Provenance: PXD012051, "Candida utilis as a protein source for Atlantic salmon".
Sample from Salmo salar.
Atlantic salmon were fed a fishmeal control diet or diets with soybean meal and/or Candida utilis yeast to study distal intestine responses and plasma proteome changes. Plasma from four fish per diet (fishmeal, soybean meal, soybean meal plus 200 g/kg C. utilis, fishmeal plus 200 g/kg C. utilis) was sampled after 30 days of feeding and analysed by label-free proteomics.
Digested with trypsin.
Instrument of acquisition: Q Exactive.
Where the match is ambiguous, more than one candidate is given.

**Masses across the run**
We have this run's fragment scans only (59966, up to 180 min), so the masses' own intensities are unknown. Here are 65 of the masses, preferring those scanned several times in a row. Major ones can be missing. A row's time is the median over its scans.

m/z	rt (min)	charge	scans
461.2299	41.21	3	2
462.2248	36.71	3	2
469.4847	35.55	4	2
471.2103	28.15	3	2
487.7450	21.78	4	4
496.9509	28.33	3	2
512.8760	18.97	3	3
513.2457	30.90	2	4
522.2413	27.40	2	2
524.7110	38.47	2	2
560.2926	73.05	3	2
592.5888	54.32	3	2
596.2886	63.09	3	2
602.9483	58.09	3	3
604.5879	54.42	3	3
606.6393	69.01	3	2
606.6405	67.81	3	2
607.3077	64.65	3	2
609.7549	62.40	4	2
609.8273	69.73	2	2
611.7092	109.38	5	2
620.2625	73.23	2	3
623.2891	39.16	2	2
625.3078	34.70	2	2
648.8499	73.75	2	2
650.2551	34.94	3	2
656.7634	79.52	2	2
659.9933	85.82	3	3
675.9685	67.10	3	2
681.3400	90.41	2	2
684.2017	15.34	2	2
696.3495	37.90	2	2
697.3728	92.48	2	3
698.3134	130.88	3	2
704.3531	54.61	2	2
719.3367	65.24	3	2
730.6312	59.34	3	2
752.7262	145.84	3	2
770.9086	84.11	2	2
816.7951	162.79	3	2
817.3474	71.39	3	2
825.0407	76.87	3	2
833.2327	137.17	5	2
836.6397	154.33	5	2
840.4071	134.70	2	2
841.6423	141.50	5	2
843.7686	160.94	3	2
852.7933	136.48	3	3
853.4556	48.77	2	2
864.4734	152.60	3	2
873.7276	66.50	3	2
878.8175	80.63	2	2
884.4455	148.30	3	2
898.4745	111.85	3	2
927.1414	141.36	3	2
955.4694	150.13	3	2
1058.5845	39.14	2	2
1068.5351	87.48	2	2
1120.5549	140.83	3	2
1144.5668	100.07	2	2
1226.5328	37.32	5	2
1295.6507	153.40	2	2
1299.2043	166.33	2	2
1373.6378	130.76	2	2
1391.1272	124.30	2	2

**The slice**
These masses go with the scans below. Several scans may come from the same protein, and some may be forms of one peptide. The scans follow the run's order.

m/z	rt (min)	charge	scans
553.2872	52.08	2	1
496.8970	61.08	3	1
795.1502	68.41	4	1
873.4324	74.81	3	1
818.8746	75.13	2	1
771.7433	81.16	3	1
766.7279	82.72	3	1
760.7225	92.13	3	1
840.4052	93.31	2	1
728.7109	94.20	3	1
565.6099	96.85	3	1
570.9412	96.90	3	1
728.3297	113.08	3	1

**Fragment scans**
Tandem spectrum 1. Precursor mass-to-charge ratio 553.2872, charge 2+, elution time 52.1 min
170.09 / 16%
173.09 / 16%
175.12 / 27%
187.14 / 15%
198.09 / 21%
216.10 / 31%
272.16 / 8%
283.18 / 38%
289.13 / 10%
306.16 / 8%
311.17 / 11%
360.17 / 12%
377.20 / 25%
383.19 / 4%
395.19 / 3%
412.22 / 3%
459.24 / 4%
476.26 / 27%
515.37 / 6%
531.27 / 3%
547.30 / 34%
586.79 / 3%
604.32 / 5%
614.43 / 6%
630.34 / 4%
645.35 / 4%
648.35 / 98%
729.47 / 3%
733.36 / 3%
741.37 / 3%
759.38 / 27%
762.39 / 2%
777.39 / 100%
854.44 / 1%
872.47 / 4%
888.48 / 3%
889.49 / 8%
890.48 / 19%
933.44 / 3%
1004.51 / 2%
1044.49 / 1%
Identified fragments: y7 at 777.39 | y6 at 648.35 | y5 at 547.30 | b3 at 216.10 | y1 at 175.12 | y7-H2O at 759.38 | y4 at 476.26 | y3 at 377.20 | b3-H2O at 198.09 | y8 at 890.48 | int TA at 173.09 | y3-NH3 at 360.17 | b4-H2O at 311.17 | y2-NH3 at 289.13 | y2 at 306.16 | int GTL at 272.16 | y8-H2O at 872.47 | y4-NH3 at 459.24 | y6-H2O at 630.34
Candidate sequences: {"GGTLETAVAMR": "99%"}
From: Complement component C9 (c9, A0A1S3LT49)
Apparently also in the isolation window: VVTAVEGDC[Carbamidomethyl]DVVLRK [z=3] - y4 at 515.37 | y5 at 614.43 | y6 at 729.47 | y7 at 889.49 | y8 at 1004.51

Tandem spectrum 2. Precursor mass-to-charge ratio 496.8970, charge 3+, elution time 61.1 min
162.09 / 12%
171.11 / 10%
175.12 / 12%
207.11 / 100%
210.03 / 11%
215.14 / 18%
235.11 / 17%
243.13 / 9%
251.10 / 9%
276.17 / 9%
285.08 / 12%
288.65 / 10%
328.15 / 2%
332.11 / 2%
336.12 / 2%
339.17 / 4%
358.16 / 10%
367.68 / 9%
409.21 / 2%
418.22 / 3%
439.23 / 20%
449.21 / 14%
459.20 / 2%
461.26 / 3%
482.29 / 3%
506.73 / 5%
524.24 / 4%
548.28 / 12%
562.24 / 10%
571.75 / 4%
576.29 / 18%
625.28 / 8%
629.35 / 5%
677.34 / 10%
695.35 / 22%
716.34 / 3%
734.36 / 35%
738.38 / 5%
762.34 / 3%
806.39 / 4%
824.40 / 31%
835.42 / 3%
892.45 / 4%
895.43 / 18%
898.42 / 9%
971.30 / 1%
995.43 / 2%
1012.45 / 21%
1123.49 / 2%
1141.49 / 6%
Identified fragments: a2 at 207.11 | y6 at 734.36 | y8 at 1012.45 | y3 at 439.23 | int LE-CO at 215.14 | y4 at 576.29 | b2 at 235.11 | y7++ at 449.21 | y1 at 175.12 | y5 at 677.34 | int LED at 358.16 | y9-H2O++ at 562.24 | y4++ at 288.65 | y2 at 276.17 | int LE at 243.13 | y6++ at 367.68 | y9 at 1141.49 | y8++ at 506.73 | y5++ at 339.17 | y6-H2O at 716.34 | y8-NH3 at 995.43 | int YGTH at 459.20 | int DYG at 336.12 | y9-H2O at 1123.49
Candidate sequences: {"SFLEDYGTHYTR": "99%"}
From: Complement component C9 (c9, A0A1S3LT49)

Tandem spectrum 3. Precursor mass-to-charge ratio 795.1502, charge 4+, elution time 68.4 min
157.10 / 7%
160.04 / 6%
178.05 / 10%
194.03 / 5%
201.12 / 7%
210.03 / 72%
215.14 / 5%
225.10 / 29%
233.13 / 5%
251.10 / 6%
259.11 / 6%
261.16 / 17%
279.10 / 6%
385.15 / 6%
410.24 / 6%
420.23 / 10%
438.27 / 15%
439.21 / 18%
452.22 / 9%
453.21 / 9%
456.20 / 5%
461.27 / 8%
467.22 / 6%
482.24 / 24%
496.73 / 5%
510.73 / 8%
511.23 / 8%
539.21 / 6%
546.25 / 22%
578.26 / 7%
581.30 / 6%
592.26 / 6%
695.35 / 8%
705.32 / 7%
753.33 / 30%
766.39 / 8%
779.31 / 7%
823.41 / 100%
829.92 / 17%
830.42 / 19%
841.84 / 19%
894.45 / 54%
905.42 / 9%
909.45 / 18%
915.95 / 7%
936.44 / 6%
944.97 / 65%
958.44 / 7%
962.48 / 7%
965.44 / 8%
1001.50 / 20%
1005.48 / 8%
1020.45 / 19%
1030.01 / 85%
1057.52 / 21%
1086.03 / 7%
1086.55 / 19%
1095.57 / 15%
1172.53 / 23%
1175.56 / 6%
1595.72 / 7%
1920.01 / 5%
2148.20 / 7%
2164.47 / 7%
Identified fragments: y19++ at 1030.01 | y17++ at 944.97 | y18++ at 1001.50 | y14++ at 830.42 | y20++ at 1086.55 | b10 at 1005.48 | b2 at 157.10 | b12 at 1175.56 | y17-NH3++ at 936.44 | int SGN at 259.11
Candidate sequences: {"VGISGNFDTNIGIGGDAHIRPGYC[Carbamidomethyl]KDTVN[Deamidated]K selected as M+1": "35%", "VGISGNFDTNIGIGGDAHIRPGYC[Carbamidomethyl]KDTVNK selected as M+2": "20%", "none of these": "45%"}
Either deamidation, or the instrument picked a heavier isotope.
From: Complement component C9 (c9, A0A1S3LT49), if the peptide is right

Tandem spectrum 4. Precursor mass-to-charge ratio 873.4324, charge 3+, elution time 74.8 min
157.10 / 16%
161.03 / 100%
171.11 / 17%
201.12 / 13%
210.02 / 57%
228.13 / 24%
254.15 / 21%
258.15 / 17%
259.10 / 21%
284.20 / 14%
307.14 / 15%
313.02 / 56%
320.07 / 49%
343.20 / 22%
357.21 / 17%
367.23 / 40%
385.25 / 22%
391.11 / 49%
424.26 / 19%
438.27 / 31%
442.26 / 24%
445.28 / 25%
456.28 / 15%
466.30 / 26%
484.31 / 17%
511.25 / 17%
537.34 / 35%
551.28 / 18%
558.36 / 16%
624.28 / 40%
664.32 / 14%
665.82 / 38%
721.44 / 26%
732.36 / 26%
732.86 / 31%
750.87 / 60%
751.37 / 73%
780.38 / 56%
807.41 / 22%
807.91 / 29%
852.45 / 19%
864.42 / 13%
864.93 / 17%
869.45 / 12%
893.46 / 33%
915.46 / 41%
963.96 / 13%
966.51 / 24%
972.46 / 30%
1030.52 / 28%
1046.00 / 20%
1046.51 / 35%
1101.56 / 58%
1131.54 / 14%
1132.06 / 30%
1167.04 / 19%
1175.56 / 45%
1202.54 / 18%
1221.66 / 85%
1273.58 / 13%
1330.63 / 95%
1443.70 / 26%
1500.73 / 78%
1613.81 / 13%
Identified fragments: y12 at 1330.63 | y14 at 1500.73 | y14++ isotope at 751.37 | y14++ at 750.87 | y9 at 1101.56 | y6 at 780.38 | b12 at 1175.56 | y5 at 624.28 | y12++ at 665.82 | b21++ at 1046.51 | y7 at 893.46 | y18++ at 972.46 | y15++ isotope at 807.91 | y8 at 1030.52 | y13 at 1443.70 | int GIG at 228.13 | y15++ at 807.41 | int SGN at 259.10 | y19++ at 1046.00 | y9++ at 551.28 | int GIS at 258.15 | b6-NH3 at 511.25 | b4 at 357.21 | b2 at 157.10 | y2 at 307.14 | int IGI at 284.20 | y21++ at 1131.54 | y16++ at 864.42 | y18-NH3++ at 963.96 | y15 at 1613.81
Candidate sequences: {"VGISGNFDTNIGIGGDAHIRPGYC[Carbamidomethyl]K": "99%"}
From: Complement component C9 (c9, A0A1S3LT49)

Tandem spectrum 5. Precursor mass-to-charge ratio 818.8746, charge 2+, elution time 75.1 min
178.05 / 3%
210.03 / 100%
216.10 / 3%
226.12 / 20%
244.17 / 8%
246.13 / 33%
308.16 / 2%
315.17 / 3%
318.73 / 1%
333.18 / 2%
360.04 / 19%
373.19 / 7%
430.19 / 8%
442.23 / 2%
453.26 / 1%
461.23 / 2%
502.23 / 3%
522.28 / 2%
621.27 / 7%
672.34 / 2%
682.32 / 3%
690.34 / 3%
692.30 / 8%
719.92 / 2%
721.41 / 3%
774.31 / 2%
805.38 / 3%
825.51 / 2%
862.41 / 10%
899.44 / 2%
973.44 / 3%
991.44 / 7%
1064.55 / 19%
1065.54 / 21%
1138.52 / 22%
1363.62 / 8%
Identified fragments: a2 at 246.13 | y10 at 1138.52 | y8 at 862.41 | y12 at 1363.62 | y6 at 692.30 | y9 at 991.44 | int PQF at 373.19 | y5 at 621.27 | y7 at 805.38 | y3-H2O at 315.17 | int PQFE at 502.23 | y9-H2O at 973.44 | y12++ at 682.32 | int PQFEGL at 672.34 | y3 at 333.18 | y4 at 461.23
Candidate sequences: {"C[Carbamidomethyl]LPQFEGLAC[Carbamidomethyl]QDAK": "99%"}
From: Complement component C9 (c9, A0A1S3LT49)

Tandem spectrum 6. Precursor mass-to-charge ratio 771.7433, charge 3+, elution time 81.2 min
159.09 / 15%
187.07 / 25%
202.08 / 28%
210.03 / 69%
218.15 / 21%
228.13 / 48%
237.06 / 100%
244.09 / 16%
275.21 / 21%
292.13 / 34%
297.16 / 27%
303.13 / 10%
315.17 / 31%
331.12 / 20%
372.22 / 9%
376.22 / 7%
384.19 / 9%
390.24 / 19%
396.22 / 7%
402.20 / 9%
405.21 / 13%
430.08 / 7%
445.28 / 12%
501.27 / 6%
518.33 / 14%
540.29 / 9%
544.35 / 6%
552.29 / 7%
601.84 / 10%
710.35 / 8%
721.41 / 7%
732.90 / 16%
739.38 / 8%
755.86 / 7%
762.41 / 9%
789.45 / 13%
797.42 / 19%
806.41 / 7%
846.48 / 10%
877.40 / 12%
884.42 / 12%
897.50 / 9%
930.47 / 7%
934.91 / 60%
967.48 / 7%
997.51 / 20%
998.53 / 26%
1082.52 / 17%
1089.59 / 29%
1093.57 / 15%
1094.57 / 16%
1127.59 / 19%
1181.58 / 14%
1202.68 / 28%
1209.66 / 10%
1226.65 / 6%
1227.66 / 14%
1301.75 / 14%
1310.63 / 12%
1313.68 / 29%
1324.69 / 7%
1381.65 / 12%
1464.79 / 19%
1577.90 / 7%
Identified fragments: y9 at 1089.59 | b3 at 202.08 | y10 at 1202.68 | y2 at 275.21 | b4 at 331.12 | y3 at 390.24 | y12 at 1464.79 | int GGE at 244.09 | y12++ at 732.90 | y4 at 518.33 | y11 at 1301.75 | y13++ at 789.45 | int YQL at 405.21 | y10++ at 601.84 | a4 at 303.13 | y3-H2O at 372.22 | int IYV at 376.22 | y13 at 1577.90
Candidate sequences: {"SGGEYQLIYVLNQDTIKDKK selected as M+1": "99%"}
From: Complement component C9 (c9, A0A1S3LT49)

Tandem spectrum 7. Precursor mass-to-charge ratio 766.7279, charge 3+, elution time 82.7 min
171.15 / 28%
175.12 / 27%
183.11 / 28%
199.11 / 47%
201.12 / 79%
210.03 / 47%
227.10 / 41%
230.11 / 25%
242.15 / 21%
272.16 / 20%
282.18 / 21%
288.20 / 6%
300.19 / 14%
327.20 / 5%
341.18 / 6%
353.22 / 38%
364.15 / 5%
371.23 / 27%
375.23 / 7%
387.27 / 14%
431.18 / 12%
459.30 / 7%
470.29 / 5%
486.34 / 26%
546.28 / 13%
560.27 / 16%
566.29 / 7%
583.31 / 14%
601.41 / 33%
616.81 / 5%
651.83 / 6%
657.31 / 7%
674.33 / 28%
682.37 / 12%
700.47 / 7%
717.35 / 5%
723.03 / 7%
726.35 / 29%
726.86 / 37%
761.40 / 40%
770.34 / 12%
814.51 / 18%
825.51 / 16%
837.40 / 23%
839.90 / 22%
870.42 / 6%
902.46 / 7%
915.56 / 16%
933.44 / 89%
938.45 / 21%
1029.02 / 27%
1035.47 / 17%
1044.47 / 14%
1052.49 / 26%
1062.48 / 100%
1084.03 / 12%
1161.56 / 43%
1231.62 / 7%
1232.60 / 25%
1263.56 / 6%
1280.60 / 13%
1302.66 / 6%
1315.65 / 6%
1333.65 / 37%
Identified fragments: y5 at 674.33 | y1 at 175.12 | y8 at 1052.49 | b2 at 230.11 | y6 at 837.40 | y14++ at 839.90 | y7 at 938.45 | y8-NH3 at 1035.47 | y10 at 1280.60 | y4 at 546.28 | y5-NH3 at 657.31 | b10++ at 566.29 | y10-NH3 at 1263.56
Candidate sequences: {"TQIM[Oxidation]KEGLVDINTYQNWAR selected as M+2": "90%"}
From: Complement component C9 (c9, A0A1S3LT49)

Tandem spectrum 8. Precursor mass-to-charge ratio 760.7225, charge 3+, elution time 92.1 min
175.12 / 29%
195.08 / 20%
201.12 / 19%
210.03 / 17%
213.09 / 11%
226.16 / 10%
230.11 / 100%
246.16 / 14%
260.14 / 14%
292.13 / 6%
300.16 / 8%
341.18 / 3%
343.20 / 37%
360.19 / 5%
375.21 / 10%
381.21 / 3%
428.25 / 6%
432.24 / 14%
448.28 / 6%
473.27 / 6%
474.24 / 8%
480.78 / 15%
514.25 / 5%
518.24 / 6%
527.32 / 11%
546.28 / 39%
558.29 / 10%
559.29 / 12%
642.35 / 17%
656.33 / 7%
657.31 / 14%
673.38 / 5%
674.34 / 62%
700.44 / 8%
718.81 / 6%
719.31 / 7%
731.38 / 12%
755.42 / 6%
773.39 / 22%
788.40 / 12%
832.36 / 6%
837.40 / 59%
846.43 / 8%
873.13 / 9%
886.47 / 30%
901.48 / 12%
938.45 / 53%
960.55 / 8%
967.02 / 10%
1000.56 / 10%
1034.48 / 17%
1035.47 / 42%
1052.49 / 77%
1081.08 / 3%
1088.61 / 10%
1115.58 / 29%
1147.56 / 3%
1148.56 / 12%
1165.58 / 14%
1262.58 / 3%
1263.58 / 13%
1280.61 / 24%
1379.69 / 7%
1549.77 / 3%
Identified fragments: b2 at 230.11 | y8 at 1052.49 | y5 at 674.34 | y6 at 837.40 | y7 at 938.45 | y8-NH3 at 1035.47 | y4 at 546.28 | b3 at 343.20 | b10 at 1115.58 | y1 at 175.12 | y10 at 1280.61 | y8-H2O at 1034.48 | int MK at 260.14 | y3 at 432.24 | y9 at 1165.58 | y2 at 246.16 | y5-NH3 at 657.31 | y10-NH3 at 1263.58 | b7 at 788.40 | b8 at 901.48 | b6 at 731.38 | y9-NH3 at 1148.56 | b2-NH3 at 213.09 | b9 at 1000.56 | b10++ at 558.29 | int EGL at 300.16 | b4 at 474.24 | y8-NH3++ at 518.24 | int YQ at 292.13 | int KEGL at 428.25 | y13 at 1549.77 | y9-H2O at 1147.56
Candidate sequences: {"TQIMKEGLVDINTYQNWAR": "99%"}
From: Complement component C9 (c9, A0A1S3LT49)

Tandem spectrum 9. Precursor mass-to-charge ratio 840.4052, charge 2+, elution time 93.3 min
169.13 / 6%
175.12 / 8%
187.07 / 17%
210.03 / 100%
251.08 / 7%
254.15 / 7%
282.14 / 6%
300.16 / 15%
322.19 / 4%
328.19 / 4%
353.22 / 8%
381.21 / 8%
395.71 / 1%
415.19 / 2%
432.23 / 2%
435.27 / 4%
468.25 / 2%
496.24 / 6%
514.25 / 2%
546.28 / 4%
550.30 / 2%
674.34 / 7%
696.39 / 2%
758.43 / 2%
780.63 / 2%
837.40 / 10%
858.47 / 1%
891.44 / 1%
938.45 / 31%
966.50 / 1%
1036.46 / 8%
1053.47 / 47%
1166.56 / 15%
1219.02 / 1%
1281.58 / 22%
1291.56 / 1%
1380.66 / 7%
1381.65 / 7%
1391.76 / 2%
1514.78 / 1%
Compared with scan 8, the neutral mass is about 600.35 Da lighter. Shared peaks include scan 8's y1, y3, y4, y5, y6 and y7.
Identified fragments: y8 at 1053.47 | y7 at 938.45 | y10 at 1281.58 | b2 at 187.07 | y9 at 1166.56 | b3 at 300.16 | y6 at 837.40 | y1 at 175.12 | b4-H2O at 381.21 | y8-NH3 at 1036.46 | y5 at 674.34 | y11 at 1380.66 | b5-H2O at 496.24 | b3-H2O at 282.14 | int LVD at 328.19 | y4 at 546.28 | b5 at 514.25 | y3 at 432.23
Candidate sequences: {"EGLVDIN[Deamidated]TYQNWAR": "99%"}
From: Complement component C9 (c9, A0A1S3LT49)

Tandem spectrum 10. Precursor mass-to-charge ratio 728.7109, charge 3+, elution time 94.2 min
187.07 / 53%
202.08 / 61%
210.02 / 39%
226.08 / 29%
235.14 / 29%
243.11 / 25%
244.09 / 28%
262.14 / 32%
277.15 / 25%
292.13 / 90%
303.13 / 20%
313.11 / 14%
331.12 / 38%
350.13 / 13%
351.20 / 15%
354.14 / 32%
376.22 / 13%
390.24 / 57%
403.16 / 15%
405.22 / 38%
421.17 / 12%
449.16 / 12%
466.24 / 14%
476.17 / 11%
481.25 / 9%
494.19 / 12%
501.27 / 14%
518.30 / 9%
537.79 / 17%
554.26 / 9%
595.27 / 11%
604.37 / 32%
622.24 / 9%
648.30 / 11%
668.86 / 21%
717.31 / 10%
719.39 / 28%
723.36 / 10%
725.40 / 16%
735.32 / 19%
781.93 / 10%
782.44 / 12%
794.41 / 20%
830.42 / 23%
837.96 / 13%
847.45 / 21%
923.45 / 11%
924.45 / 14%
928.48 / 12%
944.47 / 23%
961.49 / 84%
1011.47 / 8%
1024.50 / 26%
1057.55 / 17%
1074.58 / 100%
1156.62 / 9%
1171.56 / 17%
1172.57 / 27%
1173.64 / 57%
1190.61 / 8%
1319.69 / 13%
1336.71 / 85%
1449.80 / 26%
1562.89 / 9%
Identified fragments: y9 at 1074.58 | int YQ at 292.13 | y11 at 1336.71 | y8 at 961.49 | b3 at 202.08 | y10 at 1173.64 | y3 at 390.24 | int GE at 187.07 | b4 at 331.12 | y5 at 604.37 | y2 at 262.14 | int QD at 244.09 | y6 at 719.39 | y12 at 1449.80 | int NQ at 243.11 | int IY at 277.15 | y8-NH3 at 944.47 | y11++ at 668.86 | y7 at 847.45 | a4 at 303.13 | b7 at 735.32 | y9-NH3 at 1057.55 | y9++ at 537.79 | y12++ at 725.40 | int EYQ-H2O at 403.16 | b4-H2O at 313.11 | int IYV at 376.22 | int GEY at 350.13 | y11-NH3 at 1319.69 | int EYQ at 421.17 | y13++ isotope at 782.44 | b5 at 494.19 | b5-H2O at 476.17 | y13++ at 781.93 | b7-H2O at 717.31 | y8++ at 481.25 | b6 at 622.24 | y10-NH3 at 1156.62 | b9 at 1011.47
Candidate sequences: {"SGGEYQLIYVLNQDTIKDK": "99%"}
From: Complement component C9 (c9, A0A1S3LT49)

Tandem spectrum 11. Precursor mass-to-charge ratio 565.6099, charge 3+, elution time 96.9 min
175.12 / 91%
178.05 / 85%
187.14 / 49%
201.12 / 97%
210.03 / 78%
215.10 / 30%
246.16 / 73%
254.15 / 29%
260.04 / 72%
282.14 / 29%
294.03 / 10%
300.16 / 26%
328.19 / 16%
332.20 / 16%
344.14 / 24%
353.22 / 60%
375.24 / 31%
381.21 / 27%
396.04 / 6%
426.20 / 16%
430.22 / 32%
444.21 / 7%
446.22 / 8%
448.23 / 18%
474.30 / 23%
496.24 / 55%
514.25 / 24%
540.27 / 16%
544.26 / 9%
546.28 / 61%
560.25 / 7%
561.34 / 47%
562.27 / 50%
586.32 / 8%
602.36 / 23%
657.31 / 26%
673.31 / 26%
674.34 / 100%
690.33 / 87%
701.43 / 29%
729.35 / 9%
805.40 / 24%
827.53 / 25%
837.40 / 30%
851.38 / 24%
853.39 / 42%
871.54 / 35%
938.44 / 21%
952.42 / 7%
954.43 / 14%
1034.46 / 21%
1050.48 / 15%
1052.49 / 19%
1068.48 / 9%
Against scan 9, this peptide measures about 15.01 Da heavier. The peaks in common include that scan's b3, b5 and y1. Moved by the same mass: scan 9's y8 to 1068.48.
Identified fragments: y1 at 175.12 | y5 at 690.33 | y2 at 246.16 | b5-H2O at 496.24 | y4 at 562.27 | y6 at 853.39 | y3-H2O at 430.22 | b3-H2O at 282.14 | b4-H2O at 381.21 | b3 at 300.16 | y5-NH3 at 673.31 | b5 at 514.25 | y3 at 448.23 | int LVD at 328.19 | y8-H2O at 1050.48 | y7 at 954.43 | y4-H2O at 544.26 | y8 at 1068.48 | int DINT at 444.21
Candidate sequences: {"EGLVDINTYQNW[Oxidation]AR": "90%"}
From: Complement component C9 (c9, A0A1S3LT49)

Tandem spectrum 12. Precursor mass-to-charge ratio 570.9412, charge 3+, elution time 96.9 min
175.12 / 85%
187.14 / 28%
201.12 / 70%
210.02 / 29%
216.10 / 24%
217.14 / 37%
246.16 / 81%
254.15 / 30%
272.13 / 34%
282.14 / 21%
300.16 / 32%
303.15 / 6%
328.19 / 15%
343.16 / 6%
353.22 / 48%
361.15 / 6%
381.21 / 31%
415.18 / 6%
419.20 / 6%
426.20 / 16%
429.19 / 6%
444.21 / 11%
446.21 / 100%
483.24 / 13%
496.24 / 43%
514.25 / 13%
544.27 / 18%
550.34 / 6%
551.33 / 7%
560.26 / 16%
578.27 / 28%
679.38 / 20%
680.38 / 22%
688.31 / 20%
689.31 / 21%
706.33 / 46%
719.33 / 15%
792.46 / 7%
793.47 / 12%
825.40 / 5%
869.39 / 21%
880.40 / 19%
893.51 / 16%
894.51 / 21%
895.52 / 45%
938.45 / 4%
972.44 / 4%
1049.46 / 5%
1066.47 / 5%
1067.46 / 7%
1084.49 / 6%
Against scan 11, this peptide measures about 15.99 Da heavier. Shared peaks include that scan's b3, b5, y1 and y2. Moved by the same mass: that scan's y4 to 578.27, y5 to 706.33, y6 to 869.39, y8 to 1084.49.
Identified fragments: y3-H2O at 446.21 | y1 at 175.12 | y2 at 246.16 | y5 at 706.33 | b5-H2O at 496.24 | b3 at 300.16 | b4-H2O at 381.21 | y4 at 578.27 | y6 at 869.39 | y5-NH3 at 689.31 | b3-H2O at 282.14 | y4-H2O at 560.26 | int LVD at 328.19 | b5 at 514.25 | int DINT at 444.21 | y8-NH3 at 1067.46 | int DIN at 343.16 | y8 at 1084.49 | b8-NH3 at 825.40 | y8-H2O at 1066.47
Candidate sequences: {"EGLVDINTYQNW[Dioxidation]AR": "90%"}
From: Complement component C9 (c9, A0A1S3LT49)

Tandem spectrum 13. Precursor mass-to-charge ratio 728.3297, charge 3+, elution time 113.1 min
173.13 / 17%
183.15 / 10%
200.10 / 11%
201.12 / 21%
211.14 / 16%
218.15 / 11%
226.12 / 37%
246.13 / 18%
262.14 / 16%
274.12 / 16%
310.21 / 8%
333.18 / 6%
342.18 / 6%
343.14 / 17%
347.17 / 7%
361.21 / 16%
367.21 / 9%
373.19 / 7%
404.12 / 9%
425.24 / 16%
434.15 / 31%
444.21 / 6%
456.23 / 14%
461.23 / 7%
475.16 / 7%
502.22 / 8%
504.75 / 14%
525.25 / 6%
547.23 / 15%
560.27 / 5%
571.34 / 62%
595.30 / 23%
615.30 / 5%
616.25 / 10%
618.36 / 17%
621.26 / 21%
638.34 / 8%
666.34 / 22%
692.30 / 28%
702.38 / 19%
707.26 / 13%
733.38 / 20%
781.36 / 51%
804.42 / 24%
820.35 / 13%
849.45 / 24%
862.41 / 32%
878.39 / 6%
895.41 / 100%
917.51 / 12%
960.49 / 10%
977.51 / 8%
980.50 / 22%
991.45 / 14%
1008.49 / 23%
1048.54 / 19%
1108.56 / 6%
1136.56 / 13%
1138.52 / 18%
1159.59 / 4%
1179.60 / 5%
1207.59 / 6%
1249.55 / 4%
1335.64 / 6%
Compared with scan 5, this peptide measures about 546.23 Da heavier. The peaks in common include scan 5's y3, y4, y5, y6, y8, y9 and y10.
Identified fragments: y8 at 862.41 | b3 at 434.15 | y6 at 692.30 | y5 at 621.26 | y2-NH3 at 201.12 | y10 at 1138.52 | a2 at 246.13 | b2 at 274.12 | b4 at 547.23 | y9 at 991.45 | b5 at 707.26 | b6 at 820.35 | y2 at 218.15 | int C[Carbamidomethyl]QD at 404.12 | int PQF at 373.19 | int AC[Carbamidomethyl]QD at 475.16 | y4 at 461.23 | y3 at 333.18 | y4-NH3 at 444.21 | y11-NH3 at 1249.55
Candidate sequences: {"C[Carbamidomethyl]LC[Carbamidomethyl]LC[Carbamidomethyl]LPQFEGLAC[Carbamidomethyl]QDAK": "99%"}
From: Complement component C9 (c9, A0A1S3LT49)

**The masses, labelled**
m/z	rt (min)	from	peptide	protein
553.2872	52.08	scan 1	GGTLETAVAMR	Complement component C9 (A0A1S3LT49)
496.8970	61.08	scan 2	SFLEDYGTHYTR	Complement component C9 (A0A1S3LT49)
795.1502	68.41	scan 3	VGISGNFDTNIGIGGDAHIRPGYC[Carbamidomethyl]KDTVN[Deamidated]K selected as M+1 (only a guess)	Complement component C9 (A0A1S3LT49), if the peptide is right
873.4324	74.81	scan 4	VGISGNFDTNIGIGGDAHIRPGYC[Carbamidomethyl]K	Complement component C9 (A0A1S3LT49)
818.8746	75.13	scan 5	C[Carbamidomethyl]LPQFEGLAC[Carbamidomethyl]QDAK	Complement component C9 (A0A1S3LT49)
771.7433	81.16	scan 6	SGGEYQLIYVLNQDTIKDKK selected as M+1	Complement component C9 (A0A1S3LT49)
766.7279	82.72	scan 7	TQIM[Oxidation]KEGLVDINTYQNWAR selected as M+2	Complement component C9 (A0A1S3LT49)
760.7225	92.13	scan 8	TQIMKEGLVDINTYQNWAR	Complement component C9 (A0A1S3LT49)
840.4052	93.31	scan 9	EGLVDIN[Deamidated]TYQNWAR	Complement component C9 (A0A1S3LT49)
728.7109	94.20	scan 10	SGGEYQLIYVLNQDTIKDK	Complement component C9 (A0A1S3LT49)
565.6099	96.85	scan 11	EGLVDINTYQNW[Oxidation]AR	Complement component C9 (A0A1S3LT49)
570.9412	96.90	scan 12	EGLVDINTYQNW[Dioxidation]AR	Complement component C9 (A0A1S3LT49)
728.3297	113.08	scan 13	C[Carbamidomethyl]LC[Carbamidomethyl]LC[Carbamidomethyl]LPQFEGLAC[Carbamidomethyl]QDAK	Complement component C9 (A0A1S3LT49)

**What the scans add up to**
- Scans 1, 2, 4, 5, 6, 7, 8, 9, 10, 11, 12 and 13: 9 peptides of Complement component C9 (c9, A0A1S3LT49). These scans cover residues 335-346, 350-369, 381-405, 430-459 and 525-542 of its 602 residues. Scan 3 may belong here too.